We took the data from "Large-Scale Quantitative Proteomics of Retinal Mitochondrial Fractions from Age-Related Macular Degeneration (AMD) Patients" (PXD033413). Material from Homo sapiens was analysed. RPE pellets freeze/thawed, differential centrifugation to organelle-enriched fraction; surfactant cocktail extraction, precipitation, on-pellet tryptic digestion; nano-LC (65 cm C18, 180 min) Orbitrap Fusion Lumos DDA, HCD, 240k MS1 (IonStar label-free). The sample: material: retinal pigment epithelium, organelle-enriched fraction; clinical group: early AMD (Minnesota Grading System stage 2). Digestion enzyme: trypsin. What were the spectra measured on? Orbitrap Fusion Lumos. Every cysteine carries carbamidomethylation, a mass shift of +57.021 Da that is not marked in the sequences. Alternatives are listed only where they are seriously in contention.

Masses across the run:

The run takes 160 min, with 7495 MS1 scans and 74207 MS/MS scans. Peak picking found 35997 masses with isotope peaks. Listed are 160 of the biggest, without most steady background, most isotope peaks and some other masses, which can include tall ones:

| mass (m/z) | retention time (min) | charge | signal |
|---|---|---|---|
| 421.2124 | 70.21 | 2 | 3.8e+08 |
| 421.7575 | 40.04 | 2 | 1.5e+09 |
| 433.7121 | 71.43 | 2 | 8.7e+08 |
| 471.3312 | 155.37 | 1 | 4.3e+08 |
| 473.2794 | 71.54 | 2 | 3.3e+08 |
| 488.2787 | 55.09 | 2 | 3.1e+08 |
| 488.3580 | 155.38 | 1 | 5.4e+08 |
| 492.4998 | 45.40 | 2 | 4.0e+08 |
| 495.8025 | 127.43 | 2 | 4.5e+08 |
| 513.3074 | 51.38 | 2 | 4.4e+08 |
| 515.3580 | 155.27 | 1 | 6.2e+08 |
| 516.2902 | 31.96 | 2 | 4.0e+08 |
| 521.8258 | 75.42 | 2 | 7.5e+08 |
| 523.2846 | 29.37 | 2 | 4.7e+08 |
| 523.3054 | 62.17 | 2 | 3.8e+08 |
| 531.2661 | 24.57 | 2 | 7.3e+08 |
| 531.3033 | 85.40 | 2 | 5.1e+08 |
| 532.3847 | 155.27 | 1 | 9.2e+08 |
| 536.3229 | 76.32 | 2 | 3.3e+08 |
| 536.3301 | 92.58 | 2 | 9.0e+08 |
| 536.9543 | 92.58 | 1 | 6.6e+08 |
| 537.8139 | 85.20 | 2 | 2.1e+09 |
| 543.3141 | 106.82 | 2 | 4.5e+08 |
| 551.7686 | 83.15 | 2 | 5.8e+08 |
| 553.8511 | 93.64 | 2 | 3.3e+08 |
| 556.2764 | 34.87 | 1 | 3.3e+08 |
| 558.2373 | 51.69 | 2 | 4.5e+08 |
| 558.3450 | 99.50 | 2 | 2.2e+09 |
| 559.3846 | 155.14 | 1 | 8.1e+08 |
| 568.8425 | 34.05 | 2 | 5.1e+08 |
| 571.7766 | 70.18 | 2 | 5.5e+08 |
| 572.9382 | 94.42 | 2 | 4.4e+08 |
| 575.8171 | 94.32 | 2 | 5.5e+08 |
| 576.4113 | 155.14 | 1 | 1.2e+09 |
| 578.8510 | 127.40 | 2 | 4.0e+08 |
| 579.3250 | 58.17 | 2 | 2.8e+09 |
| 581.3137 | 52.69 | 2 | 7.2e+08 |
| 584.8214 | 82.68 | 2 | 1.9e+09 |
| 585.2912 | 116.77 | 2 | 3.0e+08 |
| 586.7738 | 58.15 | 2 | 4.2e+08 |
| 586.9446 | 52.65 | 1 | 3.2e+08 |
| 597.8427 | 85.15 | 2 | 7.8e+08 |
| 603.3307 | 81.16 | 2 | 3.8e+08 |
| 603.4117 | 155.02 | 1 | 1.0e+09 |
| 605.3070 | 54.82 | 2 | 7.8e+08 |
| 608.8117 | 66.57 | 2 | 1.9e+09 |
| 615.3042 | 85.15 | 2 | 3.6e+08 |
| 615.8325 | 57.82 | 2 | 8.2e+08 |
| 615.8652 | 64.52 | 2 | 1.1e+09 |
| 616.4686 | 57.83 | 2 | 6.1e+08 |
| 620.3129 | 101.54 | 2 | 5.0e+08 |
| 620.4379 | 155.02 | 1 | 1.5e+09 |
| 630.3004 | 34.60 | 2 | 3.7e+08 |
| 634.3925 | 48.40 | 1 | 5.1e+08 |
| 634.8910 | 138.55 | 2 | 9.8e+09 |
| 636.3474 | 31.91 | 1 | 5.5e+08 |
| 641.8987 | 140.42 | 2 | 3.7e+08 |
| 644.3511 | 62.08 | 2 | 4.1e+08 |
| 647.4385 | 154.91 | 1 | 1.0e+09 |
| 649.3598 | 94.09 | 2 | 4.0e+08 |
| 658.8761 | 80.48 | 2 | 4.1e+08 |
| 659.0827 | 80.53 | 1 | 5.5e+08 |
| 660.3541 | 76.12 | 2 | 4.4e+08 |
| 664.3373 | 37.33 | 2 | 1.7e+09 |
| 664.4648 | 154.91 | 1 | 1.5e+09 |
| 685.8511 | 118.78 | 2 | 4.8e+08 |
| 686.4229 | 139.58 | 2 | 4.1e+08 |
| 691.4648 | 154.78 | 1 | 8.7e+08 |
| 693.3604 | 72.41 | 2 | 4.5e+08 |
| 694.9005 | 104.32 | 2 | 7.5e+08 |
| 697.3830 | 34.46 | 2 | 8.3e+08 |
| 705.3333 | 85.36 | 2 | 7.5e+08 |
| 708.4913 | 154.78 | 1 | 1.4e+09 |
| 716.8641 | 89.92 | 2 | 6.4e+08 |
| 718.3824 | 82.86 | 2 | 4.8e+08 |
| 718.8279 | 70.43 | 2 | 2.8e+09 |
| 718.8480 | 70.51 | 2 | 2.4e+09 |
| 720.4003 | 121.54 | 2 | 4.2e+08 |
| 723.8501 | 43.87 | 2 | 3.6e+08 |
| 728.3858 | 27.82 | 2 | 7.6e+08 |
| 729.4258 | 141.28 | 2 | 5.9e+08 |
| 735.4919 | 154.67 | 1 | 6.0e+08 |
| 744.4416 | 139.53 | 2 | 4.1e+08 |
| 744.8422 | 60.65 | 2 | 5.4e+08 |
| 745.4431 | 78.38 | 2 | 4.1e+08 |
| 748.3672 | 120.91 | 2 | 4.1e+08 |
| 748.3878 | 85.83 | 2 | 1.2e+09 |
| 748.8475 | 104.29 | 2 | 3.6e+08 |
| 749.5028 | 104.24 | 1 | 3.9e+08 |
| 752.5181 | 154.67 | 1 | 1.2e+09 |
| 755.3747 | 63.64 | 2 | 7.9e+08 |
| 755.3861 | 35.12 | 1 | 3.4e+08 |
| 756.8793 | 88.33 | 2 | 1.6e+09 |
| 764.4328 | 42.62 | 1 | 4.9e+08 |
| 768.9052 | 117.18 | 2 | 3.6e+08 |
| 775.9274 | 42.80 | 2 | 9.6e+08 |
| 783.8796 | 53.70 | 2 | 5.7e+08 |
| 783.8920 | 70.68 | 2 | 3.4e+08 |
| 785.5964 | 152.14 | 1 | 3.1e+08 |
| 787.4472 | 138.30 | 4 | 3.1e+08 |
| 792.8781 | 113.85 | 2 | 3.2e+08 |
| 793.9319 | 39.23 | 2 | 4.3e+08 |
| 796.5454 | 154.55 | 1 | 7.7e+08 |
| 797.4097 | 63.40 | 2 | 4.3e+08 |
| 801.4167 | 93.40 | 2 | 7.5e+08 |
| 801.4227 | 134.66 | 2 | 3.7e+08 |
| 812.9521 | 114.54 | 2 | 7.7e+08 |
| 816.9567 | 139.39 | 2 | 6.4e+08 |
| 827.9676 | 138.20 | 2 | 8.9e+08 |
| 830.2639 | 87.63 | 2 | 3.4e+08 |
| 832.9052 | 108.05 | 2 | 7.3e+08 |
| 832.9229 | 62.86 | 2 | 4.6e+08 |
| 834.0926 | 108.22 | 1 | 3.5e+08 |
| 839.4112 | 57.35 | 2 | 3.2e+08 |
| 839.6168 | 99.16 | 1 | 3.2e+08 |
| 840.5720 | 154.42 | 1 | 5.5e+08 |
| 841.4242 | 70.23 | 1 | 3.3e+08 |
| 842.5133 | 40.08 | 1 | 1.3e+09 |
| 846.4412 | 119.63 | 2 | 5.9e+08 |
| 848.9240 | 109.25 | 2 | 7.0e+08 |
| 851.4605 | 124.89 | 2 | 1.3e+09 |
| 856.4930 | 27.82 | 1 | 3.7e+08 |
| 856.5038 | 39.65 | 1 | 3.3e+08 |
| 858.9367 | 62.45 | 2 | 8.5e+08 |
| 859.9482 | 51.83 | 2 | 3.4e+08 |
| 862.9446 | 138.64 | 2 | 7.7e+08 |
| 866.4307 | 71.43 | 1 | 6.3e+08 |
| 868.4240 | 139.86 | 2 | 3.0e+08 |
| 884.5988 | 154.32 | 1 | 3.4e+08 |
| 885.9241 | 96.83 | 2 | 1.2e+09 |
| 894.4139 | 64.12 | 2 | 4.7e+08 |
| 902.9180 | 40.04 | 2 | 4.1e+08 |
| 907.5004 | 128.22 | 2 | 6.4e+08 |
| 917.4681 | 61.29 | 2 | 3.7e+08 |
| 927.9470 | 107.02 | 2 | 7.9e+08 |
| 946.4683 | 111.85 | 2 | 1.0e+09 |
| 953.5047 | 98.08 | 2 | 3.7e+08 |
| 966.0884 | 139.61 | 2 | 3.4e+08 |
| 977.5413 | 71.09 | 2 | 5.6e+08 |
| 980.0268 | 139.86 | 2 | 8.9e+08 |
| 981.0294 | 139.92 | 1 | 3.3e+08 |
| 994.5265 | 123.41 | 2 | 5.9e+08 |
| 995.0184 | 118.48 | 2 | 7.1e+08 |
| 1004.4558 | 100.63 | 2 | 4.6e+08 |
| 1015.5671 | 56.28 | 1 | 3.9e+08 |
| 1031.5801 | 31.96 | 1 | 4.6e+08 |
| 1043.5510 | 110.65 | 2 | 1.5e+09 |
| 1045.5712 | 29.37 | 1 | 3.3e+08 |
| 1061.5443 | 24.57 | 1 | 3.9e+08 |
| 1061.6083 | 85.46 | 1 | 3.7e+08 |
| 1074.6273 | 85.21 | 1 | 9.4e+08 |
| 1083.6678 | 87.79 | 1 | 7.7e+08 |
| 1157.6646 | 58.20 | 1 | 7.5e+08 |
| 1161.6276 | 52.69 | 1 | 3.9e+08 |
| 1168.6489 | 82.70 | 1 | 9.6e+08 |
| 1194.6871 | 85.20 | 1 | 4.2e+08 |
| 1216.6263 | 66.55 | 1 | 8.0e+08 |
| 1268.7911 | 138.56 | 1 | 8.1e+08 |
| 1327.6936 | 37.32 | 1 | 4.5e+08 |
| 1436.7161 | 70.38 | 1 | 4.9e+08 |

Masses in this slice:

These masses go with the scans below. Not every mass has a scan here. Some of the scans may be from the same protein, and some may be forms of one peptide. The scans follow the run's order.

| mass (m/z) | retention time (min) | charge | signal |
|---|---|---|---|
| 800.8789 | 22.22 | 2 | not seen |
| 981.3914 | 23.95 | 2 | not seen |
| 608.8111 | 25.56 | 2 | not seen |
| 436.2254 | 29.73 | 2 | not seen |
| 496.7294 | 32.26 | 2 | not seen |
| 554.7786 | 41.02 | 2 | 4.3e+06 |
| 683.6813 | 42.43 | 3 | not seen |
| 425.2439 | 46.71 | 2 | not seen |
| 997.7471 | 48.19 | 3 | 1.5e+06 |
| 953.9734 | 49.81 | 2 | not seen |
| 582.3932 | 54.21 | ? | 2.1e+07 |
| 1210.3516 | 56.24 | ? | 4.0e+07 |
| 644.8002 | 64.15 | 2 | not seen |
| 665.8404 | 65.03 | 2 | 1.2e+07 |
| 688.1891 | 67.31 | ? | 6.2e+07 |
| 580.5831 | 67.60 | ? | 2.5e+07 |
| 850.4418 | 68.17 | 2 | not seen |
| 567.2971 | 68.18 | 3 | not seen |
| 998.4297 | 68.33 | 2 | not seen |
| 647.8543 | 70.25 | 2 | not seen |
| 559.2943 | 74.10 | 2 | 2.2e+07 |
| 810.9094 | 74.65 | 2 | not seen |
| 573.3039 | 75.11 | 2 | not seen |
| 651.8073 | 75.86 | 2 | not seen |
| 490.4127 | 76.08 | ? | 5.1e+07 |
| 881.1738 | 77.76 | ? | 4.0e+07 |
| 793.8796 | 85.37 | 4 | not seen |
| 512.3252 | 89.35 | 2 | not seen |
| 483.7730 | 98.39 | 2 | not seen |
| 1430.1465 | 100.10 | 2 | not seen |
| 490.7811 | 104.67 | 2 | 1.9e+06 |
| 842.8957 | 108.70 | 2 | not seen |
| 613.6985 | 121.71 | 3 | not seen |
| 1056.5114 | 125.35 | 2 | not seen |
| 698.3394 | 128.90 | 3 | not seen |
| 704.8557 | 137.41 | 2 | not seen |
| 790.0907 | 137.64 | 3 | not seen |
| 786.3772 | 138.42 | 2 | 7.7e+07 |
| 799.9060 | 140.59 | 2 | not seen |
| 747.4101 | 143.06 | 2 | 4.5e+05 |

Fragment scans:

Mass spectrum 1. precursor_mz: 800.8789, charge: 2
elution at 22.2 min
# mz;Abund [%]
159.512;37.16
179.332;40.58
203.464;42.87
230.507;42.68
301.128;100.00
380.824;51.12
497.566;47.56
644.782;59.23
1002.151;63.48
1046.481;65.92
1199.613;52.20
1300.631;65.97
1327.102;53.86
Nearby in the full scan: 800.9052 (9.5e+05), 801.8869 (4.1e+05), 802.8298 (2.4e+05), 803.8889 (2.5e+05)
Possible identities: {"YHRPEFESFFNK": "uncertain"}
Protein: Ubiquitin carboxyl-terminal hydrolase 38 (USP38, Q8NB14), if the peptide is right
Ions assigned:
| m/z | ion |
|---|---|
| 301.128 | b2 |
| 1046.481 | b8 |
| 1300.631 | y10 |

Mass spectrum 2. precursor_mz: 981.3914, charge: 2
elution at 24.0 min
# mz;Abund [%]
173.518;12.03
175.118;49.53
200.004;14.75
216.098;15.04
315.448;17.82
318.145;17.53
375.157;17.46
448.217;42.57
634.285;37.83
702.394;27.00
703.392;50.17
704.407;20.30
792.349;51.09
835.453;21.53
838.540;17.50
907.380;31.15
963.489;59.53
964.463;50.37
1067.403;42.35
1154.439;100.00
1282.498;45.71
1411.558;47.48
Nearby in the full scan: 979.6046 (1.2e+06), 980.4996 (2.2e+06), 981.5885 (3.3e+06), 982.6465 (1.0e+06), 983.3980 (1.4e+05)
Possible identities: {"TSFSQEQSCDSAGEGSER": "secure"}
Protein: Rho GTPase-activating protein 12 (ARHGAP12, Q8IWW6)
Ions assigned:
| m/z | ion |
|---|---|
| 175.118 | y1 |
| 216.098 | internal-SQ |
| 318.145 | b3-H2O |
| 448.217 | y4 |
| 634.285 | y6 |
| 792.349 | y8 |
| 907.380 | y9 |
| 1067.403 | y10 |
| 1154.439 | y11 |
| 1282.498 | y12 |
| 1411.558 | y13 |

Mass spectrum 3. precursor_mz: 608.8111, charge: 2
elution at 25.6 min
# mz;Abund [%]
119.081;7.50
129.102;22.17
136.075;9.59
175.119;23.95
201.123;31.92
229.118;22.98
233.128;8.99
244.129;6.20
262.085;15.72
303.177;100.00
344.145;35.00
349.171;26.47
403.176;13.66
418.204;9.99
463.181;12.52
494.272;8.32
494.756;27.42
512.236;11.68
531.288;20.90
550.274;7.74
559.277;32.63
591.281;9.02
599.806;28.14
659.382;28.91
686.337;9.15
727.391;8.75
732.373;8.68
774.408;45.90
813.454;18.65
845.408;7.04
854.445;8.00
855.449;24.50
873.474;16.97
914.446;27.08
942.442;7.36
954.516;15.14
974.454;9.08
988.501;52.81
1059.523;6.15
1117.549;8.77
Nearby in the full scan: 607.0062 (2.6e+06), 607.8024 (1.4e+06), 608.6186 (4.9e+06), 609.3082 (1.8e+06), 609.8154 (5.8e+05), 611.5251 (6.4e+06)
Possible identities: {"VEDVDKLDQR": "secure"}
Protein: Glycogen phosphorylase, muscle form (PYGM, P11217)
Ions assigned:
| m/z | ion |
|---|---|
| 175.119 | y1 |
| 201.123 | a2 |
| 229.118 | b2 |
| 244.129 | internal-DK |
| 303.177 | y2 |
| 344.145 | b3 |
| 418.204 | y3 |
| 494.756 | y8++ |
| 531.288 | y4 |
| 550.274 | y9-H2O++ |
| 559.277 | y9++ |
| 599.806 | parent-H2O++ |
| 659.382 | y5 |
| 686.337 | b6 |
| 774.408 | y6 |
| 873.474 | y7 |
| 914.446 | b8 |
| 988.501 | y8 |
| 1117.549 | y9 |
Probably mixed in: RMDAPASAAAVR (2+, m/z 608.32): b3 403.176, y9 813.454, b10 942.442, y11 1059.523

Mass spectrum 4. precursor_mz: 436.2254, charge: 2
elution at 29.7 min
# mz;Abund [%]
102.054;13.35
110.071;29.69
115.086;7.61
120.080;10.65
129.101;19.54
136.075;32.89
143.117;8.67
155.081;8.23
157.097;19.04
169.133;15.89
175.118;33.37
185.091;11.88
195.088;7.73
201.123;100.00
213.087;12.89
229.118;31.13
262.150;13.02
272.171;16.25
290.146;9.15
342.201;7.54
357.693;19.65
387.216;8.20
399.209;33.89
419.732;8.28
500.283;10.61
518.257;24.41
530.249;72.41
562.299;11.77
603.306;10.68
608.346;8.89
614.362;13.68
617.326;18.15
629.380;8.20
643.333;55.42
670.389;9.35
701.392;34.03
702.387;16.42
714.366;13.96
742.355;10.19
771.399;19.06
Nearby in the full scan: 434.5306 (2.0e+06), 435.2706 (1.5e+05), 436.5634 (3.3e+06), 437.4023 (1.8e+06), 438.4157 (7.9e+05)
Possible identities: {"DLLMHSR": "secure"}
Protein: Vacuolar protein sorting-associated protein 11 homolog (VPS11, Q9H270)
Ions assigned:
| m/z | ion |
|---|---|
| 110.071 | H immonium |
| 175.118 | y1 |
| 201.123 | a2 |
| 229.118 | b2 |
| 262.150 | y2 |
| 342.201 | b3 |
| 399.209 | y3 |
| 530.249 | y4 |
| 643.333 | y5 |

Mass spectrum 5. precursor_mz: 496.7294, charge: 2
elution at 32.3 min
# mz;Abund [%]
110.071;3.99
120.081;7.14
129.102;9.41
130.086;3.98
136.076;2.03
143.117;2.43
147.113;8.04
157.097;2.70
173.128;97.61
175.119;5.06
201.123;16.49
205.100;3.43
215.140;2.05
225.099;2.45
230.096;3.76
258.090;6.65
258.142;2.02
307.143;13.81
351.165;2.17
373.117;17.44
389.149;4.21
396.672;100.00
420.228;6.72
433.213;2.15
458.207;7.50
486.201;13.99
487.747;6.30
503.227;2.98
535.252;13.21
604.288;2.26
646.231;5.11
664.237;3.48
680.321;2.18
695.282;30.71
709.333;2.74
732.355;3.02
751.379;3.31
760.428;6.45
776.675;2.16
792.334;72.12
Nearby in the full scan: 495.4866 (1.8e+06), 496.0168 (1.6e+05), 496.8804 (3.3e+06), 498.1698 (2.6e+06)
Possible identities: {"SLPCDICK": "secure"}
Protein: Prosaposin (PSAP, P07602)
Ions assigned:
| m/z | ion |
|---|---|
| 129.102 | y1-H2O |
| 130.086 | y1-NH3 |
| 147.113 | y1 |
| 173.128 | a2 |
| 201.123 | b2 |
| 230.096 | internal-PC-CO |
| 258.090 | internal-PC |
| 307.143 | y2 |
| 373.117 | internal-PCD |
| 389.149 | internal-CDI |
| 396.672 | y6++ |
| 420.228 | y3 |
| 458.207 | b4 |
| 486.201 | internal-LPCD |
| 535.252 | y4 |
| 646.231 | internal-PCDIC |
| 695.282 | y5 |
| 792.334 | y6 |

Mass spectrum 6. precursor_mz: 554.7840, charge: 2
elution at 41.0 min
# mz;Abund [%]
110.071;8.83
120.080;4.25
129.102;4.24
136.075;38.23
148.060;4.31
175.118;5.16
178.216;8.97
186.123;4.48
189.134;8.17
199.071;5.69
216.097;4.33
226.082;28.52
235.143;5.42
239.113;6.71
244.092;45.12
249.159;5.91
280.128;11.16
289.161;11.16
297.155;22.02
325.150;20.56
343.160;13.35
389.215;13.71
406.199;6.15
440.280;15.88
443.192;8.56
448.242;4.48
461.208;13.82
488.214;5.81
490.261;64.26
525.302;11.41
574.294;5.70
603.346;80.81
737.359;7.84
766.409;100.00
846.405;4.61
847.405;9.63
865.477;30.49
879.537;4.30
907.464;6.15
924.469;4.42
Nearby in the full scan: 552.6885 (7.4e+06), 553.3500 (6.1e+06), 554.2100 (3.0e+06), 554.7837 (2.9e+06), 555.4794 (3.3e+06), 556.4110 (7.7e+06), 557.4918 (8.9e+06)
Possible identities: {"ENVYLTAE[+14.0157]R": "favoured", "ENVYLTAER[+14.0157]": "outside chance"}
Localization is not certain.
Protein: Retinol dehydrogenase 10 (RDH10, Q8IZV5)
Ions assigned (top candidate):
| m/z | ion |
|---|---|
| 136.075 | Y immonium |
| 175.118 | y1 |
| 216.097 | a2 |
| 226.082 | b2-H2O |
| 244.092 | b2 |
| 325.150 | b3-H2O |
| 343.160 | b3 |
| 389.215 | y3 |
| 488.214 | b4-H2O |
| 490.261 | y4 |
| 603.346 | y5 |
| 766.409 | y6 |
| 865.477 | y7 |

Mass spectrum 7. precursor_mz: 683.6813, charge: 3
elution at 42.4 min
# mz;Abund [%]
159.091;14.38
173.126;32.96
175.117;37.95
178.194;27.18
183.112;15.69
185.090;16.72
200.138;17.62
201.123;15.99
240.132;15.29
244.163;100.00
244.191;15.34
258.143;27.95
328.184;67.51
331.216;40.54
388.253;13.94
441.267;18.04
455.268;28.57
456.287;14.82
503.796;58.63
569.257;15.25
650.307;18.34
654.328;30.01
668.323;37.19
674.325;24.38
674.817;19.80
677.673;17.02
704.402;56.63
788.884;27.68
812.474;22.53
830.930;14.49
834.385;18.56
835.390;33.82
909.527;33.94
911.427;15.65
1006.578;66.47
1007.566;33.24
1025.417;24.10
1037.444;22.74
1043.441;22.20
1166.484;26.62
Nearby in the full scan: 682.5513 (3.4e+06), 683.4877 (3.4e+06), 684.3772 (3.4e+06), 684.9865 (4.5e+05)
Possible identities: {"EMKEDATTHPPPDLVLQK": "probable"}
Protein: Protein unc-13 homolog B (UNC13B, O14795)
Ions assigned:
| m/z | ion |
|---|---|
| 244.163 | y4++ |
| 258.143 | y2-NH3 |
| 328.184 | internal-DLV |
| 388.253 | y3 |
| 441.267 | internal-DLVL |
| 455.268 | y8++ |
| 503.796 | y9++ |
| 677.673 | parent-H2O+++ |
| 812.474 | y7 |
| 830.930 | y15++ |
| 909.527 | y8 |
| 1006.578 | y9 |
| 1025.417 | b9-H2O |
| 1043.441 | b9 |

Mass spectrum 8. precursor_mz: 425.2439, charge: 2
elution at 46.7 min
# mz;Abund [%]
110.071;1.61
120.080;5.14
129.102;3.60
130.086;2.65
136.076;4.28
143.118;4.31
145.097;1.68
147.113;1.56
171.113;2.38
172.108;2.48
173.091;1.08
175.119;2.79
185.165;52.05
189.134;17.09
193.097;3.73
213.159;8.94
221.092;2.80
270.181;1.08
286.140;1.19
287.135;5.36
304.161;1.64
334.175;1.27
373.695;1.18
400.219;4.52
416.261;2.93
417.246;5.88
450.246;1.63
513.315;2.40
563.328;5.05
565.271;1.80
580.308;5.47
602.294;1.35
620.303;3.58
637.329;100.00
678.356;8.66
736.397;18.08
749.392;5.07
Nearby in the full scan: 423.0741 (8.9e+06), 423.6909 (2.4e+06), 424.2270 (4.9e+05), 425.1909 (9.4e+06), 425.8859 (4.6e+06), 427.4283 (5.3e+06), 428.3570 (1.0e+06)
Possible identities: {"LVGYLDR[+14.0157]": "probable"}
Protein: Prosaposin (PSAP, P07602)
Ions assigned:
| m/z | ion |
|---|---|
| 136.076 | Y immonium |
| 172.108 | y1-NH3 |
| 185.165 | a2 |
| 189.134 | y1 |
| 193.097 | internal-GY-CO |
| 213.159 | b2 |
| 221.092 | internal-GY |
| 270.181 | b3 |
| 287.135 | y2-NH3 |
| 304.161 | y2 |
| 334.175 | internal-GYL |
| 400.219 | y3-NH3 |
| 417.246 | y3 |
| 580.308 | y4 |
| 620.303 | y5-NH3 |
| 637.329 | y5 |
| 736.397 | y6 |

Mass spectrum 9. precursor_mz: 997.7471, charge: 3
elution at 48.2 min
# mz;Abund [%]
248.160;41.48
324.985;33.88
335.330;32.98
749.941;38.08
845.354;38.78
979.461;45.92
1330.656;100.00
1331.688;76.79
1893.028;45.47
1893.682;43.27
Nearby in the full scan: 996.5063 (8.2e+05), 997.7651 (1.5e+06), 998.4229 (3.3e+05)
Possible identities: {"CSGFHSCFTCACGQPAYAHDTVVETK picked at isotope +1": "uncertain"}
Protein: Protein FAM221A (FAM221A, A4D161), if the peptide is right
Ions assigned:
| m/z | ion |
|---|---|
| 248.160 | y2 |
| 1330.656 | y12 |

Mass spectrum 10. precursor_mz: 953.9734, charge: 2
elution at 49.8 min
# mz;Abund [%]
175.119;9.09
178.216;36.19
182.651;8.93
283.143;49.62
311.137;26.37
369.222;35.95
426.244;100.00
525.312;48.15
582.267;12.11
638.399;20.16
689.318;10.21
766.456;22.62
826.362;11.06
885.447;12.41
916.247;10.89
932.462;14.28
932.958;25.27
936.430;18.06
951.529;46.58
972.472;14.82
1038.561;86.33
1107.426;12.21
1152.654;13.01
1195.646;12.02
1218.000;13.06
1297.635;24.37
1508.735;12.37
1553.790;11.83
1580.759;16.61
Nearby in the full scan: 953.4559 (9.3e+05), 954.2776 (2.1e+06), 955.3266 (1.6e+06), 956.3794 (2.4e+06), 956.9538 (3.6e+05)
Possible identities: {"FYAGGSERSGQ[+0.9840]QIVGPPR": "favoured", "FYAGGSERSGQQ[+0.9840]IVGPPR": "outside chance"}
Protein: NSFL1 cofactor p47 (NSFL1C, Q9UNZ2)
Ions assigned (top candidate):
| m/z | ion |
|---|---|
| 175.119 | y1 |
| 283.143 | a2 |
| 311.137 | b2 |
| 369.222 | y3 |
| 426.244 | y4 |
| 525.312 | y5 |
| 638.399 | y6 |
| 766.456 | y7 |
| 1195.646 | y11 |
| 1508.735 | y15-NH3 |

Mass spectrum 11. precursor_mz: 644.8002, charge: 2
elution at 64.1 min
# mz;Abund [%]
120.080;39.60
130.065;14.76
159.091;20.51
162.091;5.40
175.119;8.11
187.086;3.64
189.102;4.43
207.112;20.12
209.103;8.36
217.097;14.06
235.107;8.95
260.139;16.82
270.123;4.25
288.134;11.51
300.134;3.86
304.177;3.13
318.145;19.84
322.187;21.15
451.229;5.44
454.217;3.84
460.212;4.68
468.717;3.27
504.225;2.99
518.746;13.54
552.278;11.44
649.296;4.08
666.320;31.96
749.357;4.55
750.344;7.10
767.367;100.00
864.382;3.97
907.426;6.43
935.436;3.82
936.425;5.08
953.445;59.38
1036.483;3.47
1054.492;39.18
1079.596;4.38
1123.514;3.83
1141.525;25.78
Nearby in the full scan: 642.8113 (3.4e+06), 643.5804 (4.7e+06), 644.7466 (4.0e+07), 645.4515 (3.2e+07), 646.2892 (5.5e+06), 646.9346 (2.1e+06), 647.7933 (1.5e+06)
Possible identities: {"FSTWTNTEFR": "secure"}
Protein: Epoxide hydrolase 1 (EPHX1, P07099)
Ions assigned:
| m/z | ion |
|---|---|
| 120.080 | F immonium |
| 159.091 | W immonium |
| 175.119 | y1 |
| 207.112 | a2 |
| 217.097 | b2-H2O |
| 235.107 | b2 |
| 260.139 | internal-TW-CO |
| 270.123 | internal-TW-H2O |
| 288.134 | internal-TW |
| 304.177 | y2-H2O |
| 318.145 | b3-H2O |
| 322.187 | y2 |
| 451.229 | y3 |
| 468.717 | y7-NH3++ |
| 504.225 | b4-H2O |
| 518.746 | y8-H2O++ |
| 552.278 | y4 |
| 649.296 | y5-NH3 |
| 666.320 | y5 |
| 749.357 | y6-H2O |
| 750.344 | y6-NH3 |
| 767.367 | y6 |
| 935.436 | y7-H2O |
| 936.425 | y7-NH3 |
| 953.445 | y7 |
| 1036.483 | y8-H2O |
| 1054.492 | y8 |
| 1123.514 | y9-H2O |
| 1141.525 | y9 |

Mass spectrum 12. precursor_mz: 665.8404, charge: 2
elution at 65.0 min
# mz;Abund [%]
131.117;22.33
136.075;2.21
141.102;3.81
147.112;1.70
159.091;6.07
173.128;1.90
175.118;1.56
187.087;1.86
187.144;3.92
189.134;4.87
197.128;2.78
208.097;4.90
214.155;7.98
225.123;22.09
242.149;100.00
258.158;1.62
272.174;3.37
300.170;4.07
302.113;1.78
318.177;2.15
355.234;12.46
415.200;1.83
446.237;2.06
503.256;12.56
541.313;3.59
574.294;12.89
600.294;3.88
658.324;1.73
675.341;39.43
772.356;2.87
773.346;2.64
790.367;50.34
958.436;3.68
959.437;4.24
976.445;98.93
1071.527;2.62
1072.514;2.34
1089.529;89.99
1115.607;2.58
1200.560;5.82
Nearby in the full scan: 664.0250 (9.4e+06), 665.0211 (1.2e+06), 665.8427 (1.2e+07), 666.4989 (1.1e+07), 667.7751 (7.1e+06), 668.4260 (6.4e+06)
Possible identities: {"LQIWDTAGQER[+14.0157]": "outside chance", "LQLWDTAGQER[+14.0157]": "outside chance", "LQIWDTAGQE[+14.0157]R": "outside chance", "IQIWDTAGQER[+14.0157]": "outside chance"}
Protein: Ras-related protein Rab-1A (RAB1A, P62820) (or a close relative)
Ions assigned (top candidate):
| m/z | ion |
|---|---|
| 159.091 | W immonium |
| 189.134 | y1 |
| 214.155 | a2 |
| 225.123 | b2-NH3 |
| 242.149 | b2 |
| 272.174 | internal-IW-CO |
| 300.170 | internal-IW |
| 302.113 | internal-WD |
| 318.177 | y2 |
| 355.234 | b3 |
| 415.200 | internal-IWD |
| 446.237 | y3 |
| 503.256 | y4 |
| 541.313 | b4 |
| 574.294 | y5 |
| 600.294 | y10-H2O++ |
| 675.341 | y6 |
| 772.356 | y7-H2O |
| 773.346 | y7-NH3 |
| 790.367 | y7 |
| 958.436 | y8-H2O |
| 959.437 | y8-H2O isotope |
| 976.445 | y8 |
| 1071.527 | y9-H2O |
| 1072.514 | y9-NH3 |
| 1089.529 | y9 |
| 1200.560 | y10-NH3 |

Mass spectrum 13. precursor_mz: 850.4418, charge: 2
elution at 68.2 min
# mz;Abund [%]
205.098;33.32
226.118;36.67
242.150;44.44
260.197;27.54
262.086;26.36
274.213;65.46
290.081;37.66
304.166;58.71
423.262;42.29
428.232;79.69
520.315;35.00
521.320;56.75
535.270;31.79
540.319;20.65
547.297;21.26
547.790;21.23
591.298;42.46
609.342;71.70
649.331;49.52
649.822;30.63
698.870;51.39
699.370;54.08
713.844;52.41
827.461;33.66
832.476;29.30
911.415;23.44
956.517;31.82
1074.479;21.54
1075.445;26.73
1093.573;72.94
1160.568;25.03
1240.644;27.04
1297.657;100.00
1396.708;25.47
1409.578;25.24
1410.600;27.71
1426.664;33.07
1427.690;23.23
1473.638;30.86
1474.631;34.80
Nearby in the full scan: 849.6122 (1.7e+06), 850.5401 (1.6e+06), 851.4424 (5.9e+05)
Possible identities: unknown

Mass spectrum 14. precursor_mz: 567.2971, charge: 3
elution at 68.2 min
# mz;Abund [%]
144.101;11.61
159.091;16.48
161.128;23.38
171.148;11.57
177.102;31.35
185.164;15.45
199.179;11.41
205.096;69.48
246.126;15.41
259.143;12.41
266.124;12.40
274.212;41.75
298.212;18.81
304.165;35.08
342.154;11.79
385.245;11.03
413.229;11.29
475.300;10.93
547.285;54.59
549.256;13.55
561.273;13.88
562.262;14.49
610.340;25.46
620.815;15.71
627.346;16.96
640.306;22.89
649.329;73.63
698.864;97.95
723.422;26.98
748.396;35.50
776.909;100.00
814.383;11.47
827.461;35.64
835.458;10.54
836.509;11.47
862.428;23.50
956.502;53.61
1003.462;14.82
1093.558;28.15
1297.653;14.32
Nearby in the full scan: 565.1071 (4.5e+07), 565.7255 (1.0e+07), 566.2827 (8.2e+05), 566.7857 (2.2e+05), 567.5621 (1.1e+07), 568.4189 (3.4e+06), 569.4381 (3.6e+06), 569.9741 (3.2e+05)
Possible identities: unknown

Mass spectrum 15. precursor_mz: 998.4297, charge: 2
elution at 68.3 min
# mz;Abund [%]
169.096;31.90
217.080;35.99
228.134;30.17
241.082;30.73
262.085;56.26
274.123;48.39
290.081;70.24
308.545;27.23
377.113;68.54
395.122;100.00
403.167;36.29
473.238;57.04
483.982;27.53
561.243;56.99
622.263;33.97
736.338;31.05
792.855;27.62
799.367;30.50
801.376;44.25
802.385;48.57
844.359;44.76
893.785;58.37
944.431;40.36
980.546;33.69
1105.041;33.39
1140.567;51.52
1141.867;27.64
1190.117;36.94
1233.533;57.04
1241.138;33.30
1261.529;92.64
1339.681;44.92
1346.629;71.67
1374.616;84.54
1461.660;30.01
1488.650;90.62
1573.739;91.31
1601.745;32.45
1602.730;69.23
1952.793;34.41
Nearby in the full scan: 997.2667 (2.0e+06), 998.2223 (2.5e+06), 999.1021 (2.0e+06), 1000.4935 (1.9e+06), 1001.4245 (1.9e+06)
Possible identities: {"GEMSRPGEVCSALNLCES": "probable"}
Protein: Prosaposin (PSAP, P07602)
Ions assigned:
| m/z | ion |
|---|---|
| 217.080 | y2-H2O |
| 228.134 | internal-LN |
| 262.085 | internal-CE-CO |
| 274.123 | internal-LC |
| 290.081 | internal-CE |
| 377.113 | y3-H2O |
| 395.122 | y3 |
| 403.167 | internal-LCE |
| 561.243 | b5 |
| 622.263 | b12-H2O++ |
| 792.855 | b15-NH3++ |
| 801.376 | b15++ |
| 844.359 | b8 |
| 1233.533 | a12 |
| 1261.529 | b12 |
| 1374.616 | b13 |
| 1488.650 | b14 |
| 1573.739 | a15 |
| 1601.745 | b15 |

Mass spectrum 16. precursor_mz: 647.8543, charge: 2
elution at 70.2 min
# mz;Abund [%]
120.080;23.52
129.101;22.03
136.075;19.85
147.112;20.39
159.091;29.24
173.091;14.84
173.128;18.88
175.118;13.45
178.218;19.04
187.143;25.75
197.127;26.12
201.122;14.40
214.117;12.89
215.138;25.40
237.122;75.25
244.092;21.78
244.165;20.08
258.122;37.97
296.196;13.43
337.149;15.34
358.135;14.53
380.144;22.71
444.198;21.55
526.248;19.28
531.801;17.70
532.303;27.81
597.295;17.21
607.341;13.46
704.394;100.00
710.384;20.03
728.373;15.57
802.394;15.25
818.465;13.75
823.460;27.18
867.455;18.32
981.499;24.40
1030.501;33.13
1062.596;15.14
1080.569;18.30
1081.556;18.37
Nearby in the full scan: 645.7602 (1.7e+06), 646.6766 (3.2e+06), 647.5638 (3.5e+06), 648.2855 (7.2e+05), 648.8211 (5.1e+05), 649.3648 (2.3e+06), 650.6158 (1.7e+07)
Possible identities: {"ITVNYPPYISK": "secure"}
Protein: Opioid-binding protein/cell adhesion molecule (OPCML, Q14982)
Ions assigned:
| m/z | ion |
|---|---|
| 129.101 | y1-H2O |
| 136.075 | Y immonium |
| 147.112 | y1 |
| 187.143 | a2 |
| 197.127 | b2-H2O |
| 215.138 | b2 |
| 296.196 | b3-H2O |
| 607.341 | y5 |
| 704.394 | y6 |
| 867.455 | y7 |
| 981.499 | y8 |
| 1080.569 | y9 |

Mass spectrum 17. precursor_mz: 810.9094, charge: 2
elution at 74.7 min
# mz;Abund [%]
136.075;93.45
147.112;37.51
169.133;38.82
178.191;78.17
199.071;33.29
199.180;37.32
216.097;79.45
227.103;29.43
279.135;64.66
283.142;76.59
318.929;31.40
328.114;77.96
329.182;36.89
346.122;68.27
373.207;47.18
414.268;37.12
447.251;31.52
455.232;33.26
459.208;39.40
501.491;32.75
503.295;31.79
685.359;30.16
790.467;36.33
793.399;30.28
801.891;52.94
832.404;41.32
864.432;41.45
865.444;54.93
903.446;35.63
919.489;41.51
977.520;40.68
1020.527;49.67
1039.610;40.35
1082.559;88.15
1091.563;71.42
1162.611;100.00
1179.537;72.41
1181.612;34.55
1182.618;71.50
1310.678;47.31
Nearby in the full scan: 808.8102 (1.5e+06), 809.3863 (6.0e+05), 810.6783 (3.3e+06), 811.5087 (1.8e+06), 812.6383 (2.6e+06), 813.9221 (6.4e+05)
Possible identities: {"DTELAATMVELGKDK": "secure"}
Protein: PDZ domain-containing protein GIPC1 (GIPC1, O14908)
Ions assigned:
| m/z | ion |
|---|---|
| 147.112 | y1 |
| 199.071 | b2-H2O |
| 328.114 | b3-H2O |
| 346.122 | b3 |
| 373.207 | y3-NH3 |
| 447.251 | y4 |
| 459.208 | b4 |
| 801.891 | parent-H2O++ |
| 919.489 | y8 |
| 1020.527 | y9 |
| 1091.563 | y10 |
| 1162.611 | y11 |

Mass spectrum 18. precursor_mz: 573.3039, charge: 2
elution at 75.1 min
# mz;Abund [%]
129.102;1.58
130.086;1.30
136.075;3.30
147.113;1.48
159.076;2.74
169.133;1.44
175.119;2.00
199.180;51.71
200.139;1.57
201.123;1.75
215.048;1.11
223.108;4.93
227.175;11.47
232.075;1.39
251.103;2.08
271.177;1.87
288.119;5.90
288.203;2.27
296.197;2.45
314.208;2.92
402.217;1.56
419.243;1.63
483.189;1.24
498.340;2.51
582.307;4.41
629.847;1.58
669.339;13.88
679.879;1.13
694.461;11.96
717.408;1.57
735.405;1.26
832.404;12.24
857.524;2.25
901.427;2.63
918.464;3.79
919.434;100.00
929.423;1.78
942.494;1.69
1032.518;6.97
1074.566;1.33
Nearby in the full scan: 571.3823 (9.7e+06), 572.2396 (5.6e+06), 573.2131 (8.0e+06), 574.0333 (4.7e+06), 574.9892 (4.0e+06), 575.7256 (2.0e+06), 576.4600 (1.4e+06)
Possible identities: {"LISYSYMVR[+14.0157]": "uncertain"}
Protein: Epoxide hydrolase 1 (EPHX1, P07099), if the peptide is right
Ions assigned:
| m/z | ion |
|---|---|
| 136.075 | Y immonium |
| 199.180 | a2 |
| 201.123 | internal-IS |
| 223.108 | internal-SY-CO |
| 227.175 | b2 |
| 251.103 | internal-SY |
| 271.177 | y2-NH3 |
| 288.203 | y2 |
| 296.197 | b3-H2O |
| 314.208 | b3 |
| 402.217 | y3-NH3 |
| 419.243 | y3 |
| 582.307 | y4 |
| 669.339 | y5 |
| 832.404 | y6 |
| 901.427 | y7-H2O |
| 919.434 | y7 |
| 1032.518 | y8 |

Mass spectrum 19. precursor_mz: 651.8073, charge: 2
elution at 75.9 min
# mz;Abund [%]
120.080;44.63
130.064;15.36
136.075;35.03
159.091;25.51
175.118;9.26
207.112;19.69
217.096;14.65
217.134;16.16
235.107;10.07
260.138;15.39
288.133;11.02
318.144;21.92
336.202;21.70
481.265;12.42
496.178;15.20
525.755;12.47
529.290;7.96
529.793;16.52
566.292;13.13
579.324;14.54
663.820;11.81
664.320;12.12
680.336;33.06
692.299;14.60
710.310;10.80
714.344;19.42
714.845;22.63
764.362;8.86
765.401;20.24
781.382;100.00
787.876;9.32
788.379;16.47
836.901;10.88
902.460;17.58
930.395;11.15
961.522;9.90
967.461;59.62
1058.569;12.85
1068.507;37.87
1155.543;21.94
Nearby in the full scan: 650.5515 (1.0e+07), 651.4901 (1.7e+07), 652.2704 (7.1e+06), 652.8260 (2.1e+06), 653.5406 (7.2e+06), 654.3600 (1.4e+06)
Compared with scan 11, the neutral mass is about 14.01 Da heavier. The peaks in common include that scan's b2 and y1. Shifted by that mass: scan 11's y4 to 566.292, y5 to 680.336, y6 to 781.382, y7 to 967.461, y8 to 1068.507.
Possible identities: {"FSTWTNTE[+14.0157]FR": "favoured", "FSTWTNTEFR[+14.0157]": "outside chance"}
Localization is not certain.
Protein: Epoxide hydrolase 1 (EPHX1, P07099), if the peptide is right
Ions assigned (top candidate):
| m/z | ion |
|---|---|
| 120.080 | F immonium |
| 159.091 | W immonium |
| 175.118 | y1 |
| 207.112 | a2 |
| 217.096 | b2-H2O |
| 235.107 | b2 |
| 260.138 | internal-TW-CO |
| 288.133 | internal-TW |
| 318.144 | b3-H2O |
| 525.755 | y8-H2O++ |
| 566.292 | y4 |
| 680.336 | y5 |
| 764.362 | y6-NH3 |
| 781.382 | y6 |
| 967.461 | y7 |
| 1068.507 | y8 |
| 1155.543 | y9 |

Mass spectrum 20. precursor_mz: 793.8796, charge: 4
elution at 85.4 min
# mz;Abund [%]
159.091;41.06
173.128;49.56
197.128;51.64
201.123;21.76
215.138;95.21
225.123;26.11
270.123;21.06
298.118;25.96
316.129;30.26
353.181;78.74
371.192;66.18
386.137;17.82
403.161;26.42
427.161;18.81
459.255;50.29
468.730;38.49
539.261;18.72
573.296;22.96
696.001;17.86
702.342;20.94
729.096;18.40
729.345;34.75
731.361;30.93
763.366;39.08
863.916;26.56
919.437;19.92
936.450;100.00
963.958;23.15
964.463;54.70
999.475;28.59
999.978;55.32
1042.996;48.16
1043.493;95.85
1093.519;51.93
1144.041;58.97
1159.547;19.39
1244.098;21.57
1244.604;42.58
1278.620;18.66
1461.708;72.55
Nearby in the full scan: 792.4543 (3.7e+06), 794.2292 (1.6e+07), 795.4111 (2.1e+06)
Possible identities: {"EIQWESLTTSAAEGAHPSPLMPHENPASGK": "probable"}
Protein: G-protein coupled receptor 143 (GPR143, P51810)
Ions assigned:
| m/z | ion |
|---|---|
| 159.091 | W immonium |
| 173.128 | internal-SL-CO |
| 201.123 | internal-SL |
| 215.138 | a2 |
| 225.123 | b2-H2O |
| 298.118 | internal-WE-H2O |
| 316.129 | internal-WE |
| 353.181 | b3-H2O |
| 371.192 | b3 |
| 403.161 | internal-WES |
| 459.255 | y5 |
| 468.730 | y9++ |
| 539.261 | b4-H2O |
| 573.296 | y6 |
| 702.342 | y7 |
| 729.345 | y22+++ |
| 731.361 | y14++ |
| 863.916 | y17++ |
| 936.450 | y9 |
| 963.958 | y19++ |
| 999.475 | y20++ |
| 999.978 | y20++ isotope |
| 1042.996 | y21++ |
| 1043.493 | y21++ isotope |
| 1093.519 | y22++ |
| 1144.041 | y23++ |
| 1244.098 | y25++ |
| 1244.604 | y25++ isotope |
| 1461.708 | y14 |

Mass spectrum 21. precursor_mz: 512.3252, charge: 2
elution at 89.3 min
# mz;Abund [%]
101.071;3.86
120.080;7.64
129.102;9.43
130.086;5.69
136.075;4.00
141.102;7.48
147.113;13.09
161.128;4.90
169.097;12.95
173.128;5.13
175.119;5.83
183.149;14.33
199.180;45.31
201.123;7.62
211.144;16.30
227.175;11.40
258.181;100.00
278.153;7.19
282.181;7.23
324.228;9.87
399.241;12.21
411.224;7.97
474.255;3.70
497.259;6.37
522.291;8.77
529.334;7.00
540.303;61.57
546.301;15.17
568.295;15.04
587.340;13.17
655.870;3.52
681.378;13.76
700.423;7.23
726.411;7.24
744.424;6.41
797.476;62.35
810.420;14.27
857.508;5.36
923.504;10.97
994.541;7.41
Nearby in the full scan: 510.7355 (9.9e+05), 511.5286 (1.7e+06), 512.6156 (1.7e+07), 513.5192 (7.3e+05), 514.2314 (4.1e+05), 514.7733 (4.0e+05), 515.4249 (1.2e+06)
Possible identities: no peptide assigned

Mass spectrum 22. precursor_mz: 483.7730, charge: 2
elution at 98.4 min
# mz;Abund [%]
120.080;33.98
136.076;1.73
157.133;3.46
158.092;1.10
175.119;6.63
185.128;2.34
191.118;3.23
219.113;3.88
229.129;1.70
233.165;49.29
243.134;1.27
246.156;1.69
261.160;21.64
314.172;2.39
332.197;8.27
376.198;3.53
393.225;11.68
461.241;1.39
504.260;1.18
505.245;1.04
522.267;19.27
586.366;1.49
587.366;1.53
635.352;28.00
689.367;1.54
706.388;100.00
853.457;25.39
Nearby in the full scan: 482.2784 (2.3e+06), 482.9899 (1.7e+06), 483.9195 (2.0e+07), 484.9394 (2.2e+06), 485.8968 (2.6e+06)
Possible identities: {"LFALEFAR": "secure"}
Protein: Retinol dehydrogenase 10 (RDH10, Q8IZV5)
Ions assigned:
| m/z | ion |
|---|---|
| 120.080 | F immonium |
| 157.133 | internal-AL-CO |
| 158.092 | y1-NH3 |
| 175.119 | y1 |
| 185.128 | internal-AL |
| 191.118 | internal-FA-CO |
| 219.113 | internal-FA |
| 229.129 | y2-NH3 |
| 233.165 | a2 |
| 243.134 | internal-LE |
| 246.156 | y2 |
| 261.160 | b2 |
| 314.172 | internal-ALE |
| 332.197 | b3 |
| 376.198 | y3-NH3 |
| 393.225 | y3 |
| 461.241 | internal-FALE |
| 504.260 | y4-H2O |
| 505.245 | y4-NH3 |
| 522.267 | y4 |
| 635.352 | y5 |
| 689.367 | y6-NH3 |
| 706.388 | y6 |
| 853.457 | y7 |

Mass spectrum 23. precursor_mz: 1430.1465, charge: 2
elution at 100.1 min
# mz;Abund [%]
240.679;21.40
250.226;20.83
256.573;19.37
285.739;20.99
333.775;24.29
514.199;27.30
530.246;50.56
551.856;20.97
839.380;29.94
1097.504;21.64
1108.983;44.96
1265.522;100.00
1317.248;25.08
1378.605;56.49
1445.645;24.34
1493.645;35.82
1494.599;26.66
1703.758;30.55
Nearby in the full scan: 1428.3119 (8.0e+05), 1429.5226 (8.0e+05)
Possible identities: {"TDLEAIPQQCPIDLPCQVTGCQCR": "probable"}
Protein: Protein FAM221A (FAM221A, A4D161)
Ions assigned:
| m/z | ion |
|---|---|
| 530.246 | b5 |
| 1108.983 | y18++ |
| 1265.522 | y10 |
| 1378.605 | y11 |
| 1493.645 | y12 |
| 1703.758 | y14 |

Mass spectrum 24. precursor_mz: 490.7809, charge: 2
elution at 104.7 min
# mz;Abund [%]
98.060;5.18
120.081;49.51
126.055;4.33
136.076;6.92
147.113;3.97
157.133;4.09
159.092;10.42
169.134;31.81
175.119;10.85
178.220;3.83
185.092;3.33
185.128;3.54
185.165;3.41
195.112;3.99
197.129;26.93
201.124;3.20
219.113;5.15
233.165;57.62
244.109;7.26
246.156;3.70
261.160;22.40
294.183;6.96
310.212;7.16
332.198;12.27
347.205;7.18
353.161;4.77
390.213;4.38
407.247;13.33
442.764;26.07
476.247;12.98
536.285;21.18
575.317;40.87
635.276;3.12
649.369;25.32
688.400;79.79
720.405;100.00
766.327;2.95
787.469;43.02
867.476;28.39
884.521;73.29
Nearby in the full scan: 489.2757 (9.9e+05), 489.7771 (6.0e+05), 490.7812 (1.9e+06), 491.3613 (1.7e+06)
Possible identities: unassigned

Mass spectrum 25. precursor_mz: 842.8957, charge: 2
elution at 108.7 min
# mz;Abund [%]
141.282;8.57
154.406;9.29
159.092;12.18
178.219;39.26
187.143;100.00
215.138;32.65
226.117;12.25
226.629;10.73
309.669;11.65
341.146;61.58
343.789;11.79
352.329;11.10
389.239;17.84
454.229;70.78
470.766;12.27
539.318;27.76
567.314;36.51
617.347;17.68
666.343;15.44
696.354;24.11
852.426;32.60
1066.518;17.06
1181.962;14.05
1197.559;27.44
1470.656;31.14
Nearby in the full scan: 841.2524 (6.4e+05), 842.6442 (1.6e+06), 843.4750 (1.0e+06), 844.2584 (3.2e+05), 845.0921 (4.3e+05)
Possible identities: {"TLSGEMDVWYNLEK": "probable"}
Protein: Protein unc-13 homolog B (UNC13B, O14795) (or a close relative)
Ions assigned:
| m/z | ion |
|---|---|
| 159.092 | W immonium |
| 187.143 | a2 |
| 215.138 | b2 |
| 389.239 | y3 |
| 666.343 | y5 |
| 852.426 | y6 |
| 1066.518 | y8 |
| 1197.559 | y9 |
| 1470.656 | y12 |

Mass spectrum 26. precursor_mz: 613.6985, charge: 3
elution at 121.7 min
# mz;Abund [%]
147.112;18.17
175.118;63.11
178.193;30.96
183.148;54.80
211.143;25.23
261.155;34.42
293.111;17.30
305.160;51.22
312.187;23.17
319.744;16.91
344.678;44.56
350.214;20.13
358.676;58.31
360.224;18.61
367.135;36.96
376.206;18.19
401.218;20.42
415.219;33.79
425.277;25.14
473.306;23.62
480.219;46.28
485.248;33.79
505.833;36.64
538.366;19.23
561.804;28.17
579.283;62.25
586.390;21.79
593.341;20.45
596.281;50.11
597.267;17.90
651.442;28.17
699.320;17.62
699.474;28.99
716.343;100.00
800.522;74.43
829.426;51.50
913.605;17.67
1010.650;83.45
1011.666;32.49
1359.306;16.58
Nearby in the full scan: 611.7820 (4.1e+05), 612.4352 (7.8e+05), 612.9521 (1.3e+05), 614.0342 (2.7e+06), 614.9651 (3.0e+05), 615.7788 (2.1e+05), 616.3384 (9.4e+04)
Possible identities: {"DNHLVHLPLTLILVNK": "secure"}
Protein: Rho GTPase-activating protein 35 (ARHGAP35, Q9NRY4)
Ions assigned:
| m/z | ion |
|---|---|
| 147.112 | y1 |
| 183.148 | internal-LP-CO |
| 211.143 | internal-LP |
| 261.155 | y2 |
| 358.676 | b6++ |
| 360.224 | y3 |
| 367.135 | b3 |
| 415.219 | b7++ |
| 425.277 | internal-LPLT |
| 473.306 | y4 |
| 480.219 | b4 |
| 505.833 | y9++ |
| 561.804 | b10-H2O++ |
| 579.283 | b5 |
| 586.390 | y5 |
| 651.442 | internal-PLTLIL |
| 699.320 | b6-NH3 |
| 699.474 | y6 |
| 716.343 | b6 |
| 800.522 | y7 |
| 829.426 | b7 |
| 913.605 | y8 |
| 1010.650 | y9 |

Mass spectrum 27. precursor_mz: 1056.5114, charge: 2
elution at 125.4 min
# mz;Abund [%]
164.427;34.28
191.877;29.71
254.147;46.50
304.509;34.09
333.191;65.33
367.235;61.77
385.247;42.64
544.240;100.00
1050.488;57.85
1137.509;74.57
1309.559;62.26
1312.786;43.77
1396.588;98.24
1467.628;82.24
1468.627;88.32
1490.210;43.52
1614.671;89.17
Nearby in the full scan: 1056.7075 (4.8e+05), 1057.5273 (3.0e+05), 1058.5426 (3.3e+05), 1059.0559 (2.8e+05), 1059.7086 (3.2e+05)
Possible identities: {"GLTLLFASGDSGAGCWSVSGR[+14.0157]": "uncertain"}
Protein: Tripeptidyl-peptidase 1 (TPP1, O14773), if the peptide is right
Ions assigned:
| m/z | ion |
|---|---|
| 254.147 | b3-H2O |
| 333.191 | y3 |
| 367.235 | b4-H2O |
| 385.247 | b4 |
| 1050.488 | y10 |
| 1137.509 | y11 |
| 1309.559 | y13 |
| 1396.588 | y14 |
| 1467.628 | y15 |
| 1468.627 | y15 isotope |
| 1614.671 | y16 |

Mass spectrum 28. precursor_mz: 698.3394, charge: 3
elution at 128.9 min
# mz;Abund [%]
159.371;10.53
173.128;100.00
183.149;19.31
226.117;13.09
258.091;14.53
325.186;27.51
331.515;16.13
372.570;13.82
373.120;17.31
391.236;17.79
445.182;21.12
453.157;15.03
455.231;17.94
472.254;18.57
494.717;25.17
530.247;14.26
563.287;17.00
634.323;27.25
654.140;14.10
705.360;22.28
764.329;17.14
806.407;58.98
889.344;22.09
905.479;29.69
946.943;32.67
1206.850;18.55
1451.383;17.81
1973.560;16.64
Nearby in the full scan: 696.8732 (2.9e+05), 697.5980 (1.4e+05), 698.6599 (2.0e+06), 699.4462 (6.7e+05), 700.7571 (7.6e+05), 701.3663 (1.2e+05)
Possible identities: {"SLPCDICKDVVTAAGDMLK": "probable"}
Protein: Prosaposin (PSAP, P07602)
Ions assigned:
| m/z | ion |
|---|---|
| 173.128 | a2 |
| 258.091 | internal-PC |
| 373.120 | internal-PCD |
| 391.236 | y3 |
| 563.287 | y5 |
| 634.323 | y6 |
| 705.360 | y7 |
| 806.407 | y8 |
| 905.479 | y9 |
| 946.943 | y17++ |

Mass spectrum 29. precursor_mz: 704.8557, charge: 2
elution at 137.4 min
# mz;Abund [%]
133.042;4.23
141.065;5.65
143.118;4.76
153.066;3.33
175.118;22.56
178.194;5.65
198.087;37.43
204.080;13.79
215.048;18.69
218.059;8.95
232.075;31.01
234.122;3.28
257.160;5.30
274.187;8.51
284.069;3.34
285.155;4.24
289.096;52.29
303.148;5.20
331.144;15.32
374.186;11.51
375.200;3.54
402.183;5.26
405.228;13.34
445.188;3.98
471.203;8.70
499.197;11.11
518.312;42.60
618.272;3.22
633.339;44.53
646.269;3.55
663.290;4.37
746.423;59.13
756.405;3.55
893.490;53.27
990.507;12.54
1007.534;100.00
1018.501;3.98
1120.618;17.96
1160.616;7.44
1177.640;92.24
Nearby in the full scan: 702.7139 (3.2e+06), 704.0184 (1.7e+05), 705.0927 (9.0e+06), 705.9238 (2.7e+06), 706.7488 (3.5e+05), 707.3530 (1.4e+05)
Possible identities: {"ACGLNFIDLMVR": "secure"}
Protein: Synaptic vesicle membrane protein VAT-1 homolog-like (VAT1L, Q9HCJ6)
Ions assigned:
| m/z | ion |
|---|---|
| 133.042 | C(cam) immonium |
| 175.118 | y1 |
| 204.080 | a2 |
| 218.059 | internal-CG |
| 232.075 | b2 |
| 257.160 | y2-NH3 |
| 274.187 | y2 |
| 285.155 | internal-GLN |
| 289.096 | b3 |
| 331.144 | internal-CGL |
| 374.186 | a4 |
| 375.200 | internal-LNF |
| 402.183 | b4 |
| 405.228 | y3 |
| 445.188 | internal-CGLN |
| 499.197 | b5-NH3 |
| 518.312 | y4 |
| 633.339 | y5 |
| 646.269 | b6-NH3 |
| 663.290 | b6 |
| 746.423 | y6 |
| 893.490 | y7 |
| 990.507 | y8-NH3 |
| 1007.534 | y8 |
| 1120.618 | y9 |
| 1160.616 | y10-NH3 |
| 1177.640 | y10 |

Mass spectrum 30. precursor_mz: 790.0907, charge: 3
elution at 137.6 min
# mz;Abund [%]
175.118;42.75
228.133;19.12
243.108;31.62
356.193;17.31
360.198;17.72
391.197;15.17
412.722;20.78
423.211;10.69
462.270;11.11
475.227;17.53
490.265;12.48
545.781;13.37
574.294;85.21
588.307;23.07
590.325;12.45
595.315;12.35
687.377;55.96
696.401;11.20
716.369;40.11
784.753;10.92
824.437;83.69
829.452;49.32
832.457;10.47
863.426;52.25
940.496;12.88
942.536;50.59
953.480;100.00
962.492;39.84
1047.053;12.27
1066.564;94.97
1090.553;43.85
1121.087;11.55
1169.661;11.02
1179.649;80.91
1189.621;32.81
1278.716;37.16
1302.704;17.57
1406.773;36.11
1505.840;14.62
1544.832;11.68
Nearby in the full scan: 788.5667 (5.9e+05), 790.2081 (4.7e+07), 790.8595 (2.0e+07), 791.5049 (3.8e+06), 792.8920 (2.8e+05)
Possible identities: {"KFDVNTSAVQVLIEHIGNLDR": "secure"}
Protein: Clathrin heavy chain 1 (CLTC, Q00610)
Ions assigned:
| m/z | ion |
|---|---|
| 175.118 | y1 |
| 228.133 | internal-VQ |
| 391.197 | b3 |
| 412.722 | y7++ |
| 423.211 | b8-H2O++ |
| 462.270 | a4 |
| 490.265 | b4 |
| 545.781 | b10++ |
| 574.294 | y5 |
| 590.325 | y10++ |
| 595.315 | b11++ |
| 687.377 | y6 |
| 824.437 | y7 |
| 832.457 | y15++ |
| 863.426 | b8 |
| 953.480 | y8 |
| 962.492 | b9 |
| 1047.053 | y19++ |
| 1066.564 | y9 |
| 1090.553 | b10 |
| 1179.649 | y10 |
| 1189.621 | b11 |
| 1278.716 | y11 |
| 1302.704 | b12 |
| 1406.773 | y12 |
| 1505.840 | y13 |
| 1544.832 | b14 |

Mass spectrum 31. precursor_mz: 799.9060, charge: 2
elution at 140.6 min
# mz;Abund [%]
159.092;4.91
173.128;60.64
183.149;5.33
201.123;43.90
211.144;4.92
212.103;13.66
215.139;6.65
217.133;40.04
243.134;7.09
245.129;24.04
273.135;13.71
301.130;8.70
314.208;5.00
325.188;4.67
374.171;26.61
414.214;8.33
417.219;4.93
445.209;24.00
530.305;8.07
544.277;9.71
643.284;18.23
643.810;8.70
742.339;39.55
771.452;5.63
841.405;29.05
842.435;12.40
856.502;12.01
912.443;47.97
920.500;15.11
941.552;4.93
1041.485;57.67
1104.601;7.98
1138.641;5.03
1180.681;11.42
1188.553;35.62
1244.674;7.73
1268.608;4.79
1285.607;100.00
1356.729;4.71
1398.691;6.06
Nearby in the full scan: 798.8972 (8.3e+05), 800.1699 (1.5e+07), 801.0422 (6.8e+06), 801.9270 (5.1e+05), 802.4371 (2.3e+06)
Possible identities: {"SILPFEAVVCMYR[+14.0157]": "favoured"}
Protein: Retinol dehydrogenase 10 (RDH10, Q8IZV5), if the peptide is right
Ions assigned:
| m/z | ion |
|---|---|
| 173.128 | a2 |
| 183.149 | internal-LP-CO |
| 201.123 | b2 |
| 211.144 | internal-LP |
| 217.133 | internal-PF-CO |
| 245.129 | internal-PF |
| 314.208 | b3 |
| 374.171 | internal-PFE |
| 445.209 | internal-PFEA |
| 544.277 | internal-PFEAV |
| 742.339 | y5 |
| 841.405 | y6 |
| 912.443 | y7 |
| 1041.485 | y8 |
| 1188.553 | y9 |
| 1285.607 | y10 |
| 1398.691 | y11 |

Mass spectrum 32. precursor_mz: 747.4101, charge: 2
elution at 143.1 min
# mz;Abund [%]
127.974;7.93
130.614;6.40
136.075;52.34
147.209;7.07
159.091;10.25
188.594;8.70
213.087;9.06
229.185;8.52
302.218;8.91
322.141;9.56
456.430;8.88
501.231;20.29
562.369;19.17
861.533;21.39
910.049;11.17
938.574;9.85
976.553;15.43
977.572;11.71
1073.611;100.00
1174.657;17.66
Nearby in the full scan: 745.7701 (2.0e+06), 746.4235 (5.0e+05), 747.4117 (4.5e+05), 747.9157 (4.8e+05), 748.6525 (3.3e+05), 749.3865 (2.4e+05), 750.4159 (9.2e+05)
Possible identities: {"VGYTPDWIFLLR[+14.0157]": "probable"}
Protein: Clathrin heavy chain 1 (CLTC, Q00610) (or a close relative)
Ions assigned:
| m/z | ion |
|---|---|
| 136.075 | Y immonium |
| 159.091 | W immonium |
| 213.087 | internal-PD |
| 302.218 | y2 |
| 322.141 | internal-GYT |
| 562.369 | y4 |
| 861.533 | y6 |
| 976.553 | y7 |
| 1073.611 | y8 |
| 1174.657 | y9 |

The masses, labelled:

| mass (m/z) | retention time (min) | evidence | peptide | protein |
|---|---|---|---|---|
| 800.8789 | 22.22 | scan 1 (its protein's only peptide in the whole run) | YHRPEFESFFNK (uncertain) | USP38, if the peptide is right (rests on one peptide) |
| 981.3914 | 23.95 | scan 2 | TSFSQEQSCDSAGEGSER | ARHGAP12 |
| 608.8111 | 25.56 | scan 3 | VEDVDKLDQR | PYGM |
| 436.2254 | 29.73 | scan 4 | DLLMHSR | VPS11 |
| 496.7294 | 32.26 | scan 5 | SLPCDICK | PSAP |
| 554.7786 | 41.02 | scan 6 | ENVYLTAE[+14.0157]R (site uncertain) | RDH10 |
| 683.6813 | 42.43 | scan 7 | EMKEDATTHPPPDLVLQK | UNC13B |
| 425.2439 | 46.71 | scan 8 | LVGYLDR[+14.0157] | PSAP |
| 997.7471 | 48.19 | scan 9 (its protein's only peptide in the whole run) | CSGFHSCFTCACGQPAYAHDTVVETK picked at isotope +1 (uncertain) | FAM221A, if the peptide is right (rests on one peptide) |
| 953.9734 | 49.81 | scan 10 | FYAGGSERSGQ[+0.9840]QIVGPPR (uncertain) | NSFL1C |
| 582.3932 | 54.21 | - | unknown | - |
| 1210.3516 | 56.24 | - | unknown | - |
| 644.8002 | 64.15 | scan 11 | FSTWTNTEFR | EPHX1 |
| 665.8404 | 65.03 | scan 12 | LQIWDTAGQER[+14.0157] (site uncertain) | RAB1A (or a close relative) |
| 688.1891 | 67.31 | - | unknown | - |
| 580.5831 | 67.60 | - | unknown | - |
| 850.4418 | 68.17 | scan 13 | unknown | - |
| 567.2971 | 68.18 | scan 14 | unknown | - |
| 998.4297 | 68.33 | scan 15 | GEMSRPGEVCSALNLCES | PSAP |
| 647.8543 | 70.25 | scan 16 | ITVNYPPYISK | OPCML |
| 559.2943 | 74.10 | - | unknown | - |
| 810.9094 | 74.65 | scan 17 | DTELAATMVELGKDK | GIPC1 |
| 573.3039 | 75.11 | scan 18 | LISYSYMVR[+14.0157] (uncertain) | EPHX1, if the peptide is right |
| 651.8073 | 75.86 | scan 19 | FSTWTNTE[+14.0157]FR (uncertain) | EPHX1, if the peptide is right |
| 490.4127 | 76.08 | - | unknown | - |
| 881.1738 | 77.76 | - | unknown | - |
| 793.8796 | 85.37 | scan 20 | EIQWESLTTSAAEGAHPSPLMPHENPASGK | GPR143 |
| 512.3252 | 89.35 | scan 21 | unknown | - |
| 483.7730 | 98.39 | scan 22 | LFALEFAR | RDH10 |
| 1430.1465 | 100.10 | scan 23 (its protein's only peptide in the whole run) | TDLEAIPQQCPIDLPCQVTGCQCR | FAM221A (rests on one peptide) |
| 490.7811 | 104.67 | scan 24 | unknown | - |
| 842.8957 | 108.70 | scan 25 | TLSGEMDVWYNLEK | UNC13B (or a close relative) |
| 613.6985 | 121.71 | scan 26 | DNHLVHLPLTLILVNK | ARHGAP35 |
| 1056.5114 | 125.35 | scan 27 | GLTLLFASGDSGAGCWSVSGR[+14.0157] (only a guess) | TPP1, if the peptide is right |
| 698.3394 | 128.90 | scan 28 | SLPCDICKDVVTAAGDMLK | PSAP |
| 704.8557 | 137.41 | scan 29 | ACGLNFIDLMVR | VAT1L |
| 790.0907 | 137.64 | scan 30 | KFDVNTSAVQVLIEHIGNLDR | CLTC |
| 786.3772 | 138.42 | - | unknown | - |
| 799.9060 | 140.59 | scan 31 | SILPFEAVVCMYR[+14.0157] (uncertain) | RDH10, if the peptide is right |
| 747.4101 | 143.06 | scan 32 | VGYTPDWIFLLR[+14.0157] | CLTC (or a close relative) |

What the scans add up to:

- Scans 5, 8, 15 and 28: 4 peptides of Prosaposin (PSAP, P07602). These scans cover residues 60-78, 123-140 and 415-421 of its 524 residues.
- Scans 6 and 22: 2 peptides of Retinol dehydrogenase 10 (RDH10, Q8IZV5). These scans cover residues 51-58 and 123-131 of its 341 residues. Scan 31 may belong here too.
- Scans 7 and 25: 2 peptides of Protein unc-13 homolog B (UNC13B, O14795). These scans cover residues 333-350 and 698-711 of its 1591 residues. 1 of the peptides could also come from a close relative.
- Scans 30 and 32: 2 peptides of Clathrin heavy chain 1 (CLTC, Q00610). These scans cover residues 508-519 and 1074-1094 of its 1675 residues. 1 of the peptides could also come from a close relative.